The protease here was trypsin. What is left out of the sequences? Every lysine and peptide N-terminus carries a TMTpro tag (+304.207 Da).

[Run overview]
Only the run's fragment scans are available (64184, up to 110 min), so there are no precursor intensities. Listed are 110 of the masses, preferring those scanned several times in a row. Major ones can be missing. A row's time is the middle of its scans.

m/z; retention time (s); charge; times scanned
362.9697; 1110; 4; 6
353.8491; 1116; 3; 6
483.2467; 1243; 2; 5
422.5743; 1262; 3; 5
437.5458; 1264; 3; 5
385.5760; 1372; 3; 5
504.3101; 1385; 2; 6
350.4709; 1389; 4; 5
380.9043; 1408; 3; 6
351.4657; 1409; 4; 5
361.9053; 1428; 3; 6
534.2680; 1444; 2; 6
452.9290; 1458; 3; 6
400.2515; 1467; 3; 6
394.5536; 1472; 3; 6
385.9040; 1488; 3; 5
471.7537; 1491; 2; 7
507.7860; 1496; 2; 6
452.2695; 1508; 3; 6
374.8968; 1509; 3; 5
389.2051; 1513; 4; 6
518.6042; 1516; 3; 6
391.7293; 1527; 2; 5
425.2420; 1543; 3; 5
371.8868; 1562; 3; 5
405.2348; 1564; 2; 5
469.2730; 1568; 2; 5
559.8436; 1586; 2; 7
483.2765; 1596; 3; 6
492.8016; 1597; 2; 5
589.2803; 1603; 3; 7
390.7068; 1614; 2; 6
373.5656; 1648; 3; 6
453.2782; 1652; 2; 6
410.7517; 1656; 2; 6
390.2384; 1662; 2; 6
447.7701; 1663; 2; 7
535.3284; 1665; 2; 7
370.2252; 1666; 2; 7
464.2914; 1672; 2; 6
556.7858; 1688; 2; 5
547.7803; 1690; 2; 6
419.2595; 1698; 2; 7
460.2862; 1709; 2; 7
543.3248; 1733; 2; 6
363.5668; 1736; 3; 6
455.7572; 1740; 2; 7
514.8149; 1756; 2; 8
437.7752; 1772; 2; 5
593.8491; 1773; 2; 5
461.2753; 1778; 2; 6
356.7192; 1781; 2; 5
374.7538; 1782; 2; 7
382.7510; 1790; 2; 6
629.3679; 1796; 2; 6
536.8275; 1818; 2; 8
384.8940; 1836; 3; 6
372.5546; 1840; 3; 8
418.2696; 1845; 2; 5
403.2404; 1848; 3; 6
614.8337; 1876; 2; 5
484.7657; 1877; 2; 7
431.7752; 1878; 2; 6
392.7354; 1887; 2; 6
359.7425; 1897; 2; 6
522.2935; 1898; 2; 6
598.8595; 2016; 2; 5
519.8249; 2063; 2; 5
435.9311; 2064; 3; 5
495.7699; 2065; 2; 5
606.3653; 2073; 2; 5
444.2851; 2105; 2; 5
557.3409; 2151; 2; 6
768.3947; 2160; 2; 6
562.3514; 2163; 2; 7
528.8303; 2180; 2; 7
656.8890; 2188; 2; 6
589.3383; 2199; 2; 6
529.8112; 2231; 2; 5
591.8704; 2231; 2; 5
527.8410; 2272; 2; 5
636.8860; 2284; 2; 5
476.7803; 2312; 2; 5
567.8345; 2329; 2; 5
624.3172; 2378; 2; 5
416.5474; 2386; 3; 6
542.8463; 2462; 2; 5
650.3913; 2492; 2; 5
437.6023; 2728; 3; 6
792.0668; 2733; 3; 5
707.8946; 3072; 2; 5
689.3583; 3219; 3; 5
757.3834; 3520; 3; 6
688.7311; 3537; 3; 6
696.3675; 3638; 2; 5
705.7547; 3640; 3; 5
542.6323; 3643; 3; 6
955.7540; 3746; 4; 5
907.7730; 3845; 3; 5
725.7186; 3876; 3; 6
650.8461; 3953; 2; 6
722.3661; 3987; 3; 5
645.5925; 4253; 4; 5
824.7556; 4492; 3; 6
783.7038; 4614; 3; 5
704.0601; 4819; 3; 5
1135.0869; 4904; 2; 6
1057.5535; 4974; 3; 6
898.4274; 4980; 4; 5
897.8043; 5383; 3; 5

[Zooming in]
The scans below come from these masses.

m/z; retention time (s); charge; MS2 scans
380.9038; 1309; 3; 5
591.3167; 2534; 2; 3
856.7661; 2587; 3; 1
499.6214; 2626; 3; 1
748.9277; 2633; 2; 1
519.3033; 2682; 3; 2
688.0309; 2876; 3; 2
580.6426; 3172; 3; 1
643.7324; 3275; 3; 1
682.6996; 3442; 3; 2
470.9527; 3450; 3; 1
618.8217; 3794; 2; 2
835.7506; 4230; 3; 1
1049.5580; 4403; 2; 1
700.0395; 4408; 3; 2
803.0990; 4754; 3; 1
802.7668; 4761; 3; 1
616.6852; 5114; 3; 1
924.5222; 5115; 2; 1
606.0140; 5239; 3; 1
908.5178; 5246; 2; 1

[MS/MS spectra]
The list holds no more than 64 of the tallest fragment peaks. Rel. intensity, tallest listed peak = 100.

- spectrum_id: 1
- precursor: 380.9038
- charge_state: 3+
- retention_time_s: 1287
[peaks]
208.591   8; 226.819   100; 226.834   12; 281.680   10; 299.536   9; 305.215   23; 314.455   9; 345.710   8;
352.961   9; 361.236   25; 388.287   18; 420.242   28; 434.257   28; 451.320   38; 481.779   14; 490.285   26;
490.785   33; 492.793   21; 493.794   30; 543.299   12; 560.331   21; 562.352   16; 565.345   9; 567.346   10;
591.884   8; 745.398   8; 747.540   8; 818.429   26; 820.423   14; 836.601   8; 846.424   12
Identified fragments: no assignments
Sequence: no peptide assigned

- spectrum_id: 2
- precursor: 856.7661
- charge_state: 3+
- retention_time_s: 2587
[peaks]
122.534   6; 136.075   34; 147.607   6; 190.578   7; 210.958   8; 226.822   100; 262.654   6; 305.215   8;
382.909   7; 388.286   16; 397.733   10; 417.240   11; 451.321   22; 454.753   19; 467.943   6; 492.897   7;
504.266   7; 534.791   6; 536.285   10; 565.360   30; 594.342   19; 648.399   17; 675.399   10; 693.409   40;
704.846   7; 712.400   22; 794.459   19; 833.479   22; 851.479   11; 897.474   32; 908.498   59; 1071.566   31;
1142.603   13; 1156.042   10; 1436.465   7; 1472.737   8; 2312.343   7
Identified fragments:
  451.321 y(1) +K
  565.360 y(2) +N
  712.400 y(3) +M(ox)
  897.474 y(5) +GQ
  594.342 b(3) +TST
  693.409 b(4) +V
  794.459 b(5) +T
  851.479 b(6) +G
  908.498 b(7) +G
  1071.566 b(8) +Y
  1142.603 b(9) +A
  648.399 y(3)-CH4SO
  833.479 y(5)-CH4SO
  704.846 y(10)-H2O^2
  675.399 b(4)-H2O
  136.075 imm Y
  305.215 cleaved tag
Sequence: TSTVTGGYAQSDAQGQM(ox)NK, 99%

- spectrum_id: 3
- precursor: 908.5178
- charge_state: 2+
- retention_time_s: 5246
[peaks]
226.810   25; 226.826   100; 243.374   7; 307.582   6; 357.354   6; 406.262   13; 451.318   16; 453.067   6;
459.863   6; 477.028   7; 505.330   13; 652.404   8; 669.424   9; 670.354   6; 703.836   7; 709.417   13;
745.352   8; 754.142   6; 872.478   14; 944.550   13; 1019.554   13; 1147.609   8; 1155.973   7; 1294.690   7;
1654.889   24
Identified fragments:
  451.318 y(1) +K
  669.424 y(3) +FA
  944.550 y(5) +FQ
  406.262 b(1) +T
  505.330 b(2) +V
  652.404 b(3) +F
  709.417 b(4) +G
  872.478 b(5) +Y
  1019.554 b(6) +F
  1147.609 b(7) +Q
  1294.690 b(8) +F
Sequence: TVFGYFQFAK, 99%

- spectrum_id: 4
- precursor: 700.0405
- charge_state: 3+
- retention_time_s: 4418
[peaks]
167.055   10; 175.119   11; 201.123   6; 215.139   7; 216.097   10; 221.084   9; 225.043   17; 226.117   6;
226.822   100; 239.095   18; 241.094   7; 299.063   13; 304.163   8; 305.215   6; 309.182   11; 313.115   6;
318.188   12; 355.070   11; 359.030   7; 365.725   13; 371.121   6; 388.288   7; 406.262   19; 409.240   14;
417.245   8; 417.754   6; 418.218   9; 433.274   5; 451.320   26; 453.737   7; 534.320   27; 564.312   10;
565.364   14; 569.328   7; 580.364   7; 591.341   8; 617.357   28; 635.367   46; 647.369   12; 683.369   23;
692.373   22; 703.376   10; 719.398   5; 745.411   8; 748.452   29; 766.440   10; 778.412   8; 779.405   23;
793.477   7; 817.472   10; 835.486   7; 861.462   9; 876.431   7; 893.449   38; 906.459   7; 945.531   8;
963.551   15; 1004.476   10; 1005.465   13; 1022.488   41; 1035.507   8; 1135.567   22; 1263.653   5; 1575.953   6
Identified fragments:
  175.119 y(1) +R
  304.163 y(2) +E
  417.245 y(3) +I
  564.312 y(4) +F
  692.373 y(6) +GA
  779.405 y(7) +S
  893.449 y(8) +N
  1022.488 y(9) +E
  1135.567 y(10) +L
  406.262 b(1) +T
  534.320 b(2) +Q
  635.367 b(3) +T
  748.452 b(4) +L
  835.486 b(5) +S
  963.551 b(6) +Q
  876.431 y(8)-NH3
  1004.476 y(9)-H2O
  1005.465 y(9)-NH3
  617.357 b(3)-H2O
  817.472 b(5)-H2O
  945.531 b(6)-H2O
  201.123 int LS
  215.139 int TL
  216.097 int SQ
  305.215 cleaved tag
Sequence: TQTLSQLENSGAFIER, 99%

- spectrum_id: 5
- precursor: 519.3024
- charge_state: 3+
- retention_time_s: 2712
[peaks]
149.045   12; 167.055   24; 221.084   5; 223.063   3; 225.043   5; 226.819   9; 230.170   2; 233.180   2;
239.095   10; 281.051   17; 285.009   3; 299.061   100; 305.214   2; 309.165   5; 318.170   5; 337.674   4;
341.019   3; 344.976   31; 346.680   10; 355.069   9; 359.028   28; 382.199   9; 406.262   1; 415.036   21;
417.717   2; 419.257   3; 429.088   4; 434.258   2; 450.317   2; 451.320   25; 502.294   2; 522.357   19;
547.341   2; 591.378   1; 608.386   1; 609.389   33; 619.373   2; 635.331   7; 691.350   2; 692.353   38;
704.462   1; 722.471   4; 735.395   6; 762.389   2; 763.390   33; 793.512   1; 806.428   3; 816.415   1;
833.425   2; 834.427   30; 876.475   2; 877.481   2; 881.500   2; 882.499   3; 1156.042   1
Identified fragments:
  451.320 y(1) +K
  522.357 y(2) +A
  609.389 y(3) +S
  722.471 y(4) +L
  793.512 y(5) +A
  419.257 b(2) +GG
  635.331 b(4) +TD
  692.353 b(5) +G
  763.390 b(6) +A
  834.427 b(7) +A
  591.378 y(3)-H2O
  704.462 y(4)-H2O
  502.294 b(3)-H2O
  816.415 b(7)-H2O
  735.395 a(6)
  806.428 a(7)
  305.214 cleaved tag
Sequence: GGTDGAALSAK, 99%

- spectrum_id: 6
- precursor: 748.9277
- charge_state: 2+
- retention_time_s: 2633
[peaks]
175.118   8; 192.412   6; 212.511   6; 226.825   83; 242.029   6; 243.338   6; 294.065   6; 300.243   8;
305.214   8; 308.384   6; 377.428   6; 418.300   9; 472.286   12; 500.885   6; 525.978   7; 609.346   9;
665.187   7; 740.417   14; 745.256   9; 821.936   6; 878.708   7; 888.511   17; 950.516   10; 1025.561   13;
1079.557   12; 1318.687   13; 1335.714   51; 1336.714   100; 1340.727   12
Identified fragments:
  175.118 y(1) +R
  472.286 y(4) +PVT
  609.346 y(5) +H
  950.516 y(9)
  1079.557 y(10) +E
  418.300 b(1) +I
  888.511 b(6)
  1025.561 b(7) +H
  740.417 precursor-NH3^2
  305.214 cleaved tag
Sequence: IENGGLHPVTR, 99%

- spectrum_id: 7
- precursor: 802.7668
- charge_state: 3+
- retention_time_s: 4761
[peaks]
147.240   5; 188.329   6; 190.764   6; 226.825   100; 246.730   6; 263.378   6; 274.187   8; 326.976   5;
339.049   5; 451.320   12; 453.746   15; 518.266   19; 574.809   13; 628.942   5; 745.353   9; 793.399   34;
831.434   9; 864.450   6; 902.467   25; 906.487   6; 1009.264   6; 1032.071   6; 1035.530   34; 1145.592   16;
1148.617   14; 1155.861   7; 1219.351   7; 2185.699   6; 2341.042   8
Identified fragments:
  274.187 y(2) +VR
  831.434 y(7)
  902.467 y(8) +A
  1145.592 y(11) +GSV
  793.399 b(5)
  906.487 b(6) +L
  1035.530 b(7) +E
  1148.617 b(8) +L
Sequence: SNTGELELIGSVAISQNDVR, 90%

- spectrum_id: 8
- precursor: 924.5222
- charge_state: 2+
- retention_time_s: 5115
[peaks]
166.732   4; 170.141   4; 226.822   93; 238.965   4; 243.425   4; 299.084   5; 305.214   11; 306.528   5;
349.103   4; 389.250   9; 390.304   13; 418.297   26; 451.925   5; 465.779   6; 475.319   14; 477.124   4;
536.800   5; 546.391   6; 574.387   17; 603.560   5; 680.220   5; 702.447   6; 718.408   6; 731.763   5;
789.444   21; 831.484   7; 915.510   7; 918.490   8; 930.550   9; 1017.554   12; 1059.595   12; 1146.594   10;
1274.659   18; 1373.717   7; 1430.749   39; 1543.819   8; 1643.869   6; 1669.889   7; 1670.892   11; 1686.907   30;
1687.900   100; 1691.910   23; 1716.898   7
Identified fragments:
  389.250 y(3) +TLR
  718.408 y(6) +SIE
  789.444 y(7) +A
  918.490 y(8) +E
  1017.554 y(9) +V
  1146.594 y(10) +E
  1274.659 y(11) +Q
  1373.717 y(12) +V
  1430.749 y(13) +G
  418.297 b(1) +L
  475.319 b(2) +G
  574.387 b(3) +V
  702.447 b(4) +Q
  831.484 b(5) +E
  930.550 b(6) +V
  1059.595 b(7) +E
  1543.819 b(12)-NH3
  390.304 a(1)
  546.391 a(3)
  915.510 precursor-H2O^2
  305.214 cleaved tag
Sequence: LGVQEVEASIETLR, 99%

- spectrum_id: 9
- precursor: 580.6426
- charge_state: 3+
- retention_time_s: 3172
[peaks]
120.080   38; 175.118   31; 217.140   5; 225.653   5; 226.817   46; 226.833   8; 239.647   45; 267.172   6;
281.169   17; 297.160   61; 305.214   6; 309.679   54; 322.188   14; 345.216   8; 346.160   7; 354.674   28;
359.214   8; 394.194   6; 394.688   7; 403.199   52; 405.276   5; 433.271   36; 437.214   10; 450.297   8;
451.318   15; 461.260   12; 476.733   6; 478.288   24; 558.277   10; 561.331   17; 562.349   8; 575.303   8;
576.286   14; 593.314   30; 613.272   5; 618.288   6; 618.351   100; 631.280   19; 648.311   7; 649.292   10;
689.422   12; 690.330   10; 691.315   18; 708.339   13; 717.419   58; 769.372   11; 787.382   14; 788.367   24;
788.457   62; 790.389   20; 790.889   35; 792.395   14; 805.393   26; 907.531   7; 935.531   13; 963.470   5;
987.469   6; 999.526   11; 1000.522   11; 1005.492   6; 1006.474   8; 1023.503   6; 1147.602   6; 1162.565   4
Identified fragments:
  175.118 y(1) +R
  478.288 y(3) +FR
  239.647 y(3)^2
  593.314 y(4) +D
  297.160 y(4)^2
  708.339 y(5) +N(deam)
  354.674 y(5)^2
  805.393 y(6) +P
  403.199 y(6)^2
  476.733 y(7)^2 +F
  1023.503 y(8) +A
  433.271 b(1) +Q
  561.331 b(2) +Q
  618.351 b(3) +G
  717.419 b(4) +V
  788.457 b(5) +A
  935.531 b(6) +F
  1147.602 b(8) +PN(deam)
  461.260 y(3)-NH3
  575.303 y(4)-H2O
  576.286 y(4)-NH3
  690.330 y(5)-H2O
  691.315 y(5)-NH3
  346.160 y(5)-NH3^2
  787.382 y(6)-H2O
  788.367 y(6)-NH3
  394.194 y(6)-H2O^2
  394.688 y(6)-NH3^2
  1005.492 y(8)-H2O
  1006.474 y(8)-NH3
  1162.565 y(10)-NH3
  405.276 a(1)
  689.422 a(4)
  907.531 a(6)
  631.280 int PN(deam)DFR
  120.080 imm F
  305.214 cleaved tag
Sequence: QQGVAFPN(deam)DFRR, 98%

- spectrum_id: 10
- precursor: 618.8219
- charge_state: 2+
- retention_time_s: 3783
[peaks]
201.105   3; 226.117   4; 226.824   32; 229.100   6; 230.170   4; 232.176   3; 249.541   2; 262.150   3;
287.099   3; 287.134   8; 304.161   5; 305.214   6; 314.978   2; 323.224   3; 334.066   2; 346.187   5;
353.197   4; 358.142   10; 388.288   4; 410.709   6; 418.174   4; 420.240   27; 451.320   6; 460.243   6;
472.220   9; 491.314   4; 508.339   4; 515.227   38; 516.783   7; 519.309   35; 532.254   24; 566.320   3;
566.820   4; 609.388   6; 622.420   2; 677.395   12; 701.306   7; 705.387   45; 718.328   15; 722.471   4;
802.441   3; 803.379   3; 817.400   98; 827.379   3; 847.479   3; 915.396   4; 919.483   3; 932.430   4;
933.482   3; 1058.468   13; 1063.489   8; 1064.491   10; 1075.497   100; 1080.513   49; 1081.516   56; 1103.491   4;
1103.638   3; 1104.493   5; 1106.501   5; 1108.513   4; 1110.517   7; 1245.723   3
Identified fragments:
  304.161 y(2) +ER
  532.254 y(4) +PM
  718.328 y(5) +W
  817.400 y(6) +V
  420.240 b(1) +D
  519.309 b(2) +V
  705.387 b(3) +W
  802.441 b(4) +P
  933.482 b(5) +M
  287.134 y(2)-NH3
  418.174 y(3)-NH3
  515.227 y(4)-NH3
  701.306 y(5)-NH3
  491.314 a(2)
  677.395 a(3)
  201.105 int PM-CO
  229.100 int PM
  358.142 int PME
  305.214 cleaved tag
Sequence: DVWPMER, 98%

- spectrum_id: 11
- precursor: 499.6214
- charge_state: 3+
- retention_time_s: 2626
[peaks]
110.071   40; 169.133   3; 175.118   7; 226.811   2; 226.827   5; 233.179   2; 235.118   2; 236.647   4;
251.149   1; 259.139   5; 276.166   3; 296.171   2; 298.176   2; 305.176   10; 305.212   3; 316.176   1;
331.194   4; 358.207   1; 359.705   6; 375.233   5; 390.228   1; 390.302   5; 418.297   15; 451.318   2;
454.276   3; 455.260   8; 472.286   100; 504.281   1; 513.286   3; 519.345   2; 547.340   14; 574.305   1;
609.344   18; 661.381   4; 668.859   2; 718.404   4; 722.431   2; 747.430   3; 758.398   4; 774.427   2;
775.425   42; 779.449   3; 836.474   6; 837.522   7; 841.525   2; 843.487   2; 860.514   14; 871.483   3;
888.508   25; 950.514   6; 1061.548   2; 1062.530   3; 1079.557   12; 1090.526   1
The same neutral mass as scan 6, at another charge and at about the same time. Shared peaks include that scan's b(1), b(6), y(1), y(4), y(5), y(9) and y(10).
Identified fragments:
  175.118 y(1) +R
  276.166 y(2) +T
  375.233 y(3) +V
  472.286 y(4) +P
  236.647 y(4)^2
  609.344 y(5) +H
  305.176 y(5)^2
  722.431 y(6) +L
  779.449 y(7) +G
  390.228 y(7)^2
  836.474 y(8) +G
  950.514 y(9) +N
  1079.557 y(10) +E
  418.297 b(1) +I
  547.340 b(2) +E
  661.381 b(3) +N
  718.404 b(4) +G
  775.425 b(5) +G
  888.508 b(6) +L
  513.286 b(7)^2 +H
  259.139 y(2)-NH3
  358.207 y(3)-NH3
  454.276 y(4)-H2O
  455.260 y(4)-NH3
  296.171 y(5)-H2O^2
  1061.548 y(10)-H2O
  1062.530 y(10)-NH3
  758.398 b(5)-NH3
  871.483 b(6)-NH3
  504.281 b(7)-H2O^2
  390.302 a(1)
  519.345 a(2)
  747.430 a(5)
  860.514 a(6)
  235.118 int HP
  251.149 int LH
  298.176 int PVT
  110.071 imm H
  305.212 cleaved tag
Sequence: IENGGLHPVTR, 99%

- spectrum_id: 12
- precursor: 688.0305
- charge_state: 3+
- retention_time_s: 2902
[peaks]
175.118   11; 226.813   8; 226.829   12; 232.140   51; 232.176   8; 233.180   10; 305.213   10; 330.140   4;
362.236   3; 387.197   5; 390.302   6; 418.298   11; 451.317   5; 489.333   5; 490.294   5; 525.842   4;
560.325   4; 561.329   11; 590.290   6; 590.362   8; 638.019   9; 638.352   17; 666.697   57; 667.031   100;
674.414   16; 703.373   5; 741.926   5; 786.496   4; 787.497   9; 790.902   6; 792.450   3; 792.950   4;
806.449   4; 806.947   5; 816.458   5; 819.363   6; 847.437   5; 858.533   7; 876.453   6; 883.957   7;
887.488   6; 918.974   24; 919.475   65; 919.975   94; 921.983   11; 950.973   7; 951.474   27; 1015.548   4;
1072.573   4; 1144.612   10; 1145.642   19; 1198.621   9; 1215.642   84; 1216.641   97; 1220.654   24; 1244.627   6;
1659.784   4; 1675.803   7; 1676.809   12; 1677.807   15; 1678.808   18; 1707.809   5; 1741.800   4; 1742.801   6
Identified fragments:
  175.118 y(1) +R
  418.298 b(1) +I
  489.333 b(2) +A
  525.842 b(4)^2 +KE
  590.362 b(5)^2 +E
  741.926 b(8)^2 +MAT
  806.449 b(9)^2 +E
  387.197 y(3)-CH4SO
  819.363 y(7)-CH4SO
  390.302 a(1)
  666.697 precursor-CH4SO^3
  305.213 cleaved tag
  667.031 precursor-CH4SO^3 M+1
  806.947 b(9)^2 M+1
Sequence: IAKEEMATEM(ox)ER, 85%

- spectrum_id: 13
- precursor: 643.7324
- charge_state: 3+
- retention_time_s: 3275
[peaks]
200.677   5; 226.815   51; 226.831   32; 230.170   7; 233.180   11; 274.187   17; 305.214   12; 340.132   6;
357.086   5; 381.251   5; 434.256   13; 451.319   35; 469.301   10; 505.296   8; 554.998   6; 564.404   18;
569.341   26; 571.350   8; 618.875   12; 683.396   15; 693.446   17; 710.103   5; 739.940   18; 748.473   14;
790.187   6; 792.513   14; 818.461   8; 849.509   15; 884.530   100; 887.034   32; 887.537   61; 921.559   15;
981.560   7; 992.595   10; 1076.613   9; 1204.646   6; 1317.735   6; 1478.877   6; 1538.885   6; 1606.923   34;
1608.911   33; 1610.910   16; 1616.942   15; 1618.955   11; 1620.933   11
Identified fragments:
  451.319 y(1) +K
  564.404 y(2) +L
  693.446 y(3) +E
  792.513 y(4) +V
  921.559 y(5) +E
  992.595 y(6) +A
  748.473 y(8)^2 +AK
  434.256 b(1) +E
  505.296 b(2) +A
  469.301 b(3)^2 +K
  569.341 b(5)^2 +AE
  618.875 b(6)^2 +V
  683.396 b(7)^2 +E
  1478.877 b(8) +L
  739.940 b(8)^2
  305.214 cleaved tag
Sequence: EAKAEVELK, 99%

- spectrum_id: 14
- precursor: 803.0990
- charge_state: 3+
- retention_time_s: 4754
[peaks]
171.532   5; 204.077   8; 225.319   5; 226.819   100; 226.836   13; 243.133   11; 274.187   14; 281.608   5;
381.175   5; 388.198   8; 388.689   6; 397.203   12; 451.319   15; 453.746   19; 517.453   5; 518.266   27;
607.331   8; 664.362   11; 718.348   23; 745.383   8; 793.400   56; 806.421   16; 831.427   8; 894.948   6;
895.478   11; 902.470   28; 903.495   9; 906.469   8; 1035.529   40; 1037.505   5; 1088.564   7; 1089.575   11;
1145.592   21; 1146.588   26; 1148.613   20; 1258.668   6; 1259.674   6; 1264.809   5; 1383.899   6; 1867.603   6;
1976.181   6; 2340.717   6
Identified fragments:
  274.187 y(2) +VR
  718.348 y(6)
  831.427 y(7) +I
  902.470 y(8) +A
  1088.564 y(10) +SV
  1145.592 y(11) +G
  1258.668 y(12) +I
  607.331 b(3) +SNT
  664.362 b(4) +G
  793.400 b(5) +E
  1035.529 b(7) +LE
  1148.613 b(8) +L
  243.133 int EL
  1089.575 y(10) M+1
  1146.588 y(11) M+1
  1259.674 y(12) M+1
Sequence: SNTGELELIGSVAISQNDVR as its M+1 isotope, 99%

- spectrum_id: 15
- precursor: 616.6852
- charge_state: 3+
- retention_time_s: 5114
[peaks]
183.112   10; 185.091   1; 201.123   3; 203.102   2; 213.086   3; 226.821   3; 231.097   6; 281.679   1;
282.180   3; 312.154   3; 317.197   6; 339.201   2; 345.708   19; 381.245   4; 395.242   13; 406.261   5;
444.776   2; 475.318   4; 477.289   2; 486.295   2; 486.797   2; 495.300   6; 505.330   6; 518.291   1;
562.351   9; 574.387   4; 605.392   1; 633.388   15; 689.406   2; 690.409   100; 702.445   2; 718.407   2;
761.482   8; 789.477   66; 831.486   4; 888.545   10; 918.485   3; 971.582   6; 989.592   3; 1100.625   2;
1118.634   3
Same neutral mass as scan 8, at another charge and at about the same time. Recurring here: that scan's b(2), b(3), b(4), b(5), y(6) and y(8).
Identified fragments:
  518.291 y(4)
  718.407 y(6) +SI
  918.485 y(8) +EA
  475.318 b(2) +LG
  574.387 b(3) +V
  702.445 b(4) +Q
  831.486 b(5) +E
Sequence: LGVQEVEASIETLR, 90%

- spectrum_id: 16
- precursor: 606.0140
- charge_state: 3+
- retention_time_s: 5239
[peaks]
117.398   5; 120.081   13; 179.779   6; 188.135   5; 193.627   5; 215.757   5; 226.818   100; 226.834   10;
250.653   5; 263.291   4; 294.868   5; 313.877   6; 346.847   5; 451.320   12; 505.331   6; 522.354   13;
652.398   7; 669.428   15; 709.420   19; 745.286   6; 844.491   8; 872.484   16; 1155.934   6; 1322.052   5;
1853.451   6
Same neutral mass as scan 3, in a different charge state and at about the same time. Recurring here: scan 3's b(2), b(3), b(4), b(5), y(1) and y(3).
Identified fragments:
  451.320 y(1) +K
  522.354 y(2) +A
  669.428 y(3) +F
  505.331 b(2) +TV
  652.398 b(3) +F
  709.420 b(4) +G
  872.484 b(5) +Y
  844.491 a(5)
  120.081 imm F
Sequence: TVFGYFQFAK, 99%

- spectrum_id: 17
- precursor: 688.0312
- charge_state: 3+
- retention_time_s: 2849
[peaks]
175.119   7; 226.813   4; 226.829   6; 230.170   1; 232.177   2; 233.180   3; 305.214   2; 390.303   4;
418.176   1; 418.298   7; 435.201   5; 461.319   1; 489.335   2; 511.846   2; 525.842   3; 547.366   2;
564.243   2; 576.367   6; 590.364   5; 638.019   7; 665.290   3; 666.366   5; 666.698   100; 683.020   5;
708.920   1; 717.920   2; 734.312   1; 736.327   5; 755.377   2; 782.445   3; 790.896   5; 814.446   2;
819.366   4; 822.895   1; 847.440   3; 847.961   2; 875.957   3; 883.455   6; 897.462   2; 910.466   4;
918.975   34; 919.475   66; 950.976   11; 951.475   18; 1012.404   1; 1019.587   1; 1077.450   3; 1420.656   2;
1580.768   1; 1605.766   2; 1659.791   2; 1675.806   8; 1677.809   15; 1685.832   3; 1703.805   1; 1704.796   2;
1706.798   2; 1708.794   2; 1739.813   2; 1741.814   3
The same precursor as scan 12. A modification may sit on another residue here, which would move the fragments between the two sites. The peaks in common include scan 12's b(1), b(2), b(4)^2, b(5)^2 and y(1).
Identified fragments:
  175.119 y(1) +R
  435.201 y(3) +ME
  564.243 y(4) +E
  665.290 y(5) +T
  736.327 y(6) +A
  1012.404 y(8) +EM(ox)
  822.895 y(11)^2 +AKE
  418.298 b(1) +I
  489.335 b(2) +A
  461.319 b(3)^2 +K
  525.842 b(4)^2 +E
  590.364 b(5)^2 +E
  814.446 b(9)^2
  418.176 y(3)-NH3
  819.366 y(7)-CH4SO
  1077.450 y(9)-CH4SO
  790.896 y(11)-CH4SO^2
  390.303 a(1)
  666.698 precursor-CH4SO^3
  305.214 cleaved tag
Sequence: IAKEEM(ox)ATEMER, 90%

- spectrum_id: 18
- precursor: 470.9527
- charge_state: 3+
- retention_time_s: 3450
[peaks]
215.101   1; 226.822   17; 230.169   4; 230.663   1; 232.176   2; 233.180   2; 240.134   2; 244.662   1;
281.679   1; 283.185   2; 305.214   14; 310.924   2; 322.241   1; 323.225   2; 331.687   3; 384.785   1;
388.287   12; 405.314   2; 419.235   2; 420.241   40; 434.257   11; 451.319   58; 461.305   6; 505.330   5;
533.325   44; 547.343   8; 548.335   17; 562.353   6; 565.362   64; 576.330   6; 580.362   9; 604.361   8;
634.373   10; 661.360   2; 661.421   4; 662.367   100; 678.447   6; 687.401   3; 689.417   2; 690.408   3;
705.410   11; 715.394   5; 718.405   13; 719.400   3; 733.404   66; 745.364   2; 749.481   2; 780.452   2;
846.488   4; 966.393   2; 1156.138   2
Identified fragments:
  451.319 y(1) +K
  565.362 y(2) +N
  283.185 y(2)^2
  678.447 y(3) +L
  749.481 y(4) +A
  420.241 b(1) +D
  533.325 b(2) +I
  662.367 b(3) +E
  733.404 b(4) +A
  846.488 b(5) +L
  548.335 y(2)-NH3
  661.421 y(3)-NH3
  715.394 b(4)-H2O
  505.330 a(2)
  634.373 a(3)
  705.410 a(4)
  305.214 cleaved tag
Sequence: DIEALNK, 99%

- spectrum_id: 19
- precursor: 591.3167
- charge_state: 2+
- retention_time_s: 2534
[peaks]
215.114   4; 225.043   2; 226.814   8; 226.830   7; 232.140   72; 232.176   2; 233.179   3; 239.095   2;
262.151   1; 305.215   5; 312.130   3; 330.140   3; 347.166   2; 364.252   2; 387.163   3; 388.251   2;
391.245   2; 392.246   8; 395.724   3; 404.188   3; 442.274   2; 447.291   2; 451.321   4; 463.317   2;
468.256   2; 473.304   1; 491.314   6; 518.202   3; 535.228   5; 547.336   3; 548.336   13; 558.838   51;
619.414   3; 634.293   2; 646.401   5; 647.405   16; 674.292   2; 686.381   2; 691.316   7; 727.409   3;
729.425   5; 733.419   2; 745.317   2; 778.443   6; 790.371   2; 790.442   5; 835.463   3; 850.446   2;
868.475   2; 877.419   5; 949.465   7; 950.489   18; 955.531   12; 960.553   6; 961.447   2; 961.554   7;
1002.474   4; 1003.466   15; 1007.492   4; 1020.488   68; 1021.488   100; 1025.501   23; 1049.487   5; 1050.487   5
Identified fragments:
  232.140 y(2) +GR
  347.166 y(3) +D
  404.188 y(4) +G
  535.228 y(5) +M
  634.293 y(6) +V
  691.316 y(7) +G
  392.246 b(1) +S
  491.314 b(2) +V
  548.336 b(3) +G
  647.405 b(4) +V
  778.443 b(5) +M
  835.463 b(6) +G
  950.489 b(7) +D
  215.114 y(2)-NH3
  330.140 y(3)-NH3
  387.163 y(4)-NH3
  518.202 y(5)-NH3
  674.292 y(7)-NH3
  473.304 b(2)-H2O
  364.252 a(1)
  463.317 a(2)
  305.215 cleaved tag
Sequence: SVGVMGDGR, 99%

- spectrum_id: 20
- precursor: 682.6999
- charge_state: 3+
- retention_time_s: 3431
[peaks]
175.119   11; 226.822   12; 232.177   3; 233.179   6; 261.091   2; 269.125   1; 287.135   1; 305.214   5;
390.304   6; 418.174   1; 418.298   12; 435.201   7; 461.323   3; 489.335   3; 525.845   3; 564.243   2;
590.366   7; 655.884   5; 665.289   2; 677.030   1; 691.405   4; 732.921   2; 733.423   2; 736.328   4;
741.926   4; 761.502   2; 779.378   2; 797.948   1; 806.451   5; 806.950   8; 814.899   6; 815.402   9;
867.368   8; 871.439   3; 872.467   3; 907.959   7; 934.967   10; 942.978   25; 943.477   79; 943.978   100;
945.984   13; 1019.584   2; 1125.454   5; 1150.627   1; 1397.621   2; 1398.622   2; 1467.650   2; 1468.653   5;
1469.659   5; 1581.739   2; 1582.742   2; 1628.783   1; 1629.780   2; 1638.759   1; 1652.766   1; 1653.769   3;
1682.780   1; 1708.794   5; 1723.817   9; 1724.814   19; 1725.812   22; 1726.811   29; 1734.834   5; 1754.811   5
Relative to scan 12, this peptide measures about 15.99 Da lighter. Shared peaks include scan 12's b(1), b(2), b(4)^2, b(5)^2, b(8)^2, b(9)^2 and y(1).
Identified fragments:
  175.119 y(1) +R
  435.201 y(3) +ME
  564.243 y(4) +E
  665.289 y(5) +T
  736.328 y(6) +A
  867.368 y(7) +M
  1125.454 y(9) +EE
  779.378 y(10)^2 +K
  1628.783 y(11) +A
  814.899 y(11)^2
  418.298 b(1) +I
  489.335 b(2) +A
  461.323 b(3)^2 +K
  525.845 b(4)^2 +E
  590.366 b(5)^2 +E
  655.884 b(6)^2 +M
  691.405 b(7)^2 +A
  741.926 b(8)^2 +T
  806.451 b(9)^2 +E
  287.135 y(2)-NH3
  418.174 y(3)-NH3
  732.921 b(8)-H2O^2
  390.304 a(1)
  677.030 precursor-NH3^3
  305.214 cleaved tag
  733.423 b(8)-H2O^2 M+1
  806.950 b(9)^2 M+1
  815.402 y(11)^2 M+1
  1629.780 y(11) M+1
Sequence: IAKEEMATEMER, 99%

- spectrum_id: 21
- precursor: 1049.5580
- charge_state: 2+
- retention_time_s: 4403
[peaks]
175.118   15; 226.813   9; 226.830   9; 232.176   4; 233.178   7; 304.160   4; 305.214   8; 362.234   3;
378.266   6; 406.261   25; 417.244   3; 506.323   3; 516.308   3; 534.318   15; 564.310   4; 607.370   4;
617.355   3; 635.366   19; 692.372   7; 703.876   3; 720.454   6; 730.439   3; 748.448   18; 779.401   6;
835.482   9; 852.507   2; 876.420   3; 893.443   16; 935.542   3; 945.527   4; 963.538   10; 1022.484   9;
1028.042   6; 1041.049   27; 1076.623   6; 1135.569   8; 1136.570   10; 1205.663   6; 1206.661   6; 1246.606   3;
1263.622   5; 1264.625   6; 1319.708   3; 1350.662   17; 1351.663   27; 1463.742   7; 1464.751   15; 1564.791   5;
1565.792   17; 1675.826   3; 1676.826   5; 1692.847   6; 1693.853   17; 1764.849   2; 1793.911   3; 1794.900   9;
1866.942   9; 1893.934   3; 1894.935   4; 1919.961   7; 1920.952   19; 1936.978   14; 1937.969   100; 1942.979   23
Same neutral mass as scan 4, in a different charge state and at about the same time. Recurring here: that scan's y(2), y(3), y(4), y(6), y(7), y(8), y(9) and y(10).
Identified fragments:
  175.118 y(1) +R
  304.160 y(2) +E
  417.244 y(3) +I
  564.310 y(4) +F
  692.372 y(6) +GA
  779.401 y(7) +S
  893.443 y(8) +N
  1022.484 y(9) +E
  1135.569 y(10) +L
  1263.622 y(11) +Q
  1350.662 y(12) +S
  1564.791 y(14) +TL
  1692.847 y(15) +Q
  406.261 b(1) +T
  534.318 b(2) +Q
  635.366 b(3) +T
  748.448 b(4) +L
  835.482 b(5) +S
  963.538 b(6) +Q
  1076.623 b(7) +L
  1205.663 b(8) +E
  1319.708 b(9) +N
  876.420 y(8)-NH3
  1246.606 y(11)-NH3
  1675.826 y(15)-NH3
  516.308 b(2)-H2O
  617.355 b(3)-H2O
  730.439 b(4)-H2O
  945.527 b(6)-H2O
  378.266 a(1)
  506.323 a(2)
  607.370 a(3)
  720.454 a(4)
  935.542 a(6)
  1041.049 precursor-NH3^2
  305.214 cleaved tag
  1136.570 y(10) M+1
  1206.661 b(8) M+1
  1264.625 y(11) M+1
  1351.663 y(12) M+1
  1676.826 y(15)-NH3 M+1
Sequence: TQTLSQLENSGAFIER, 99%

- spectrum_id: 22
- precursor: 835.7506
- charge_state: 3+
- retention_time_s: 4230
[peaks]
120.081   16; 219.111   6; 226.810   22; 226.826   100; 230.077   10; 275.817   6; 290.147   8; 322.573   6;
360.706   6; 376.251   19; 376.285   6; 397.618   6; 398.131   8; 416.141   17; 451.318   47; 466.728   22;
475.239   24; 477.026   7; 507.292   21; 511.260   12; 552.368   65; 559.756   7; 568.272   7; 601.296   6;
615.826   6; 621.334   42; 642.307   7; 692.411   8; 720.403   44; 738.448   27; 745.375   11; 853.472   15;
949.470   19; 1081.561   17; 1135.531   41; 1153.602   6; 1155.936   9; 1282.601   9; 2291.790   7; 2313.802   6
Identified fragments:
  451.318 y(1) +K
  552.368 y(2) +T
  738.448 y(3) +W
  853.472 y(4) +D
  1081.561 y(7) +GGN
  376.251 b(1) +A
  507.292 b(2) +M
  621.334 b(3) +N
  720.403 b(4) +V
  949.470 b(6) +ND
  1135.531 b(8) +AD
  1282.601 b(9) +F
  692.411 a(4)
  219.111 int FA
  230.077 int ND
  290.147 int FAA
  416.141 int NDAD
  120.081 imm F
Sequence: AMNVNDADFAAGGNDWTK, 99%

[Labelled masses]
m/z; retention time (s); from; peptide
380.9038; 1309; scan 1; unlabelled
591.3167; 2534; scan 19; SVGVMGDGR
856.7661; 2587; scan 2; TSTVTGGYAQSDAQGQM(ox)NK
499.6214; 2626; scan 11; IENGGLHPVTR
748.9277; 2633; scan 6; IENGGLHPVTR
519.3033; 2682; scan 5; GGTDGAALSAK
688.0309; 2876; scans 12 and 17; IAKEEM(ox)ATEMER
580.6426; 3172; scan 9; QQGVAFPN(deam)DFRR
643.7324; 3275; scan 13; EAKAEVELK
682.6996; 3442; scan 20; IAKEEMATEMER
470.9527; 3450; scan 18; DIEALNK
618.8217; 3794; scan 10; DVWPMER
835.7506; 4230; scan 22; AMNVNDADFAAGGNDWTK
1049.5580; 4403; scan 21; TQTLSQLENSGAFIER
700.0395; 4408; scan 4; TQTLSQLENSGAFIER
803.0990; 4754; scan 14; SNTGELELIGSVAISQNDVR as its M+1 isotope
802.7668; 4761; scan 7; SNTGELELIGSVAISQNDVR
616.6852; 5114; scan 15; LGVQEVEASIETLR
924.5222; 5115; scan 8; LGVQEVEASIETLR
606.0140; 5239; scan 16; TVFGYFQFAK
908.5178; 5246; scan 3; TVFGYFQFAK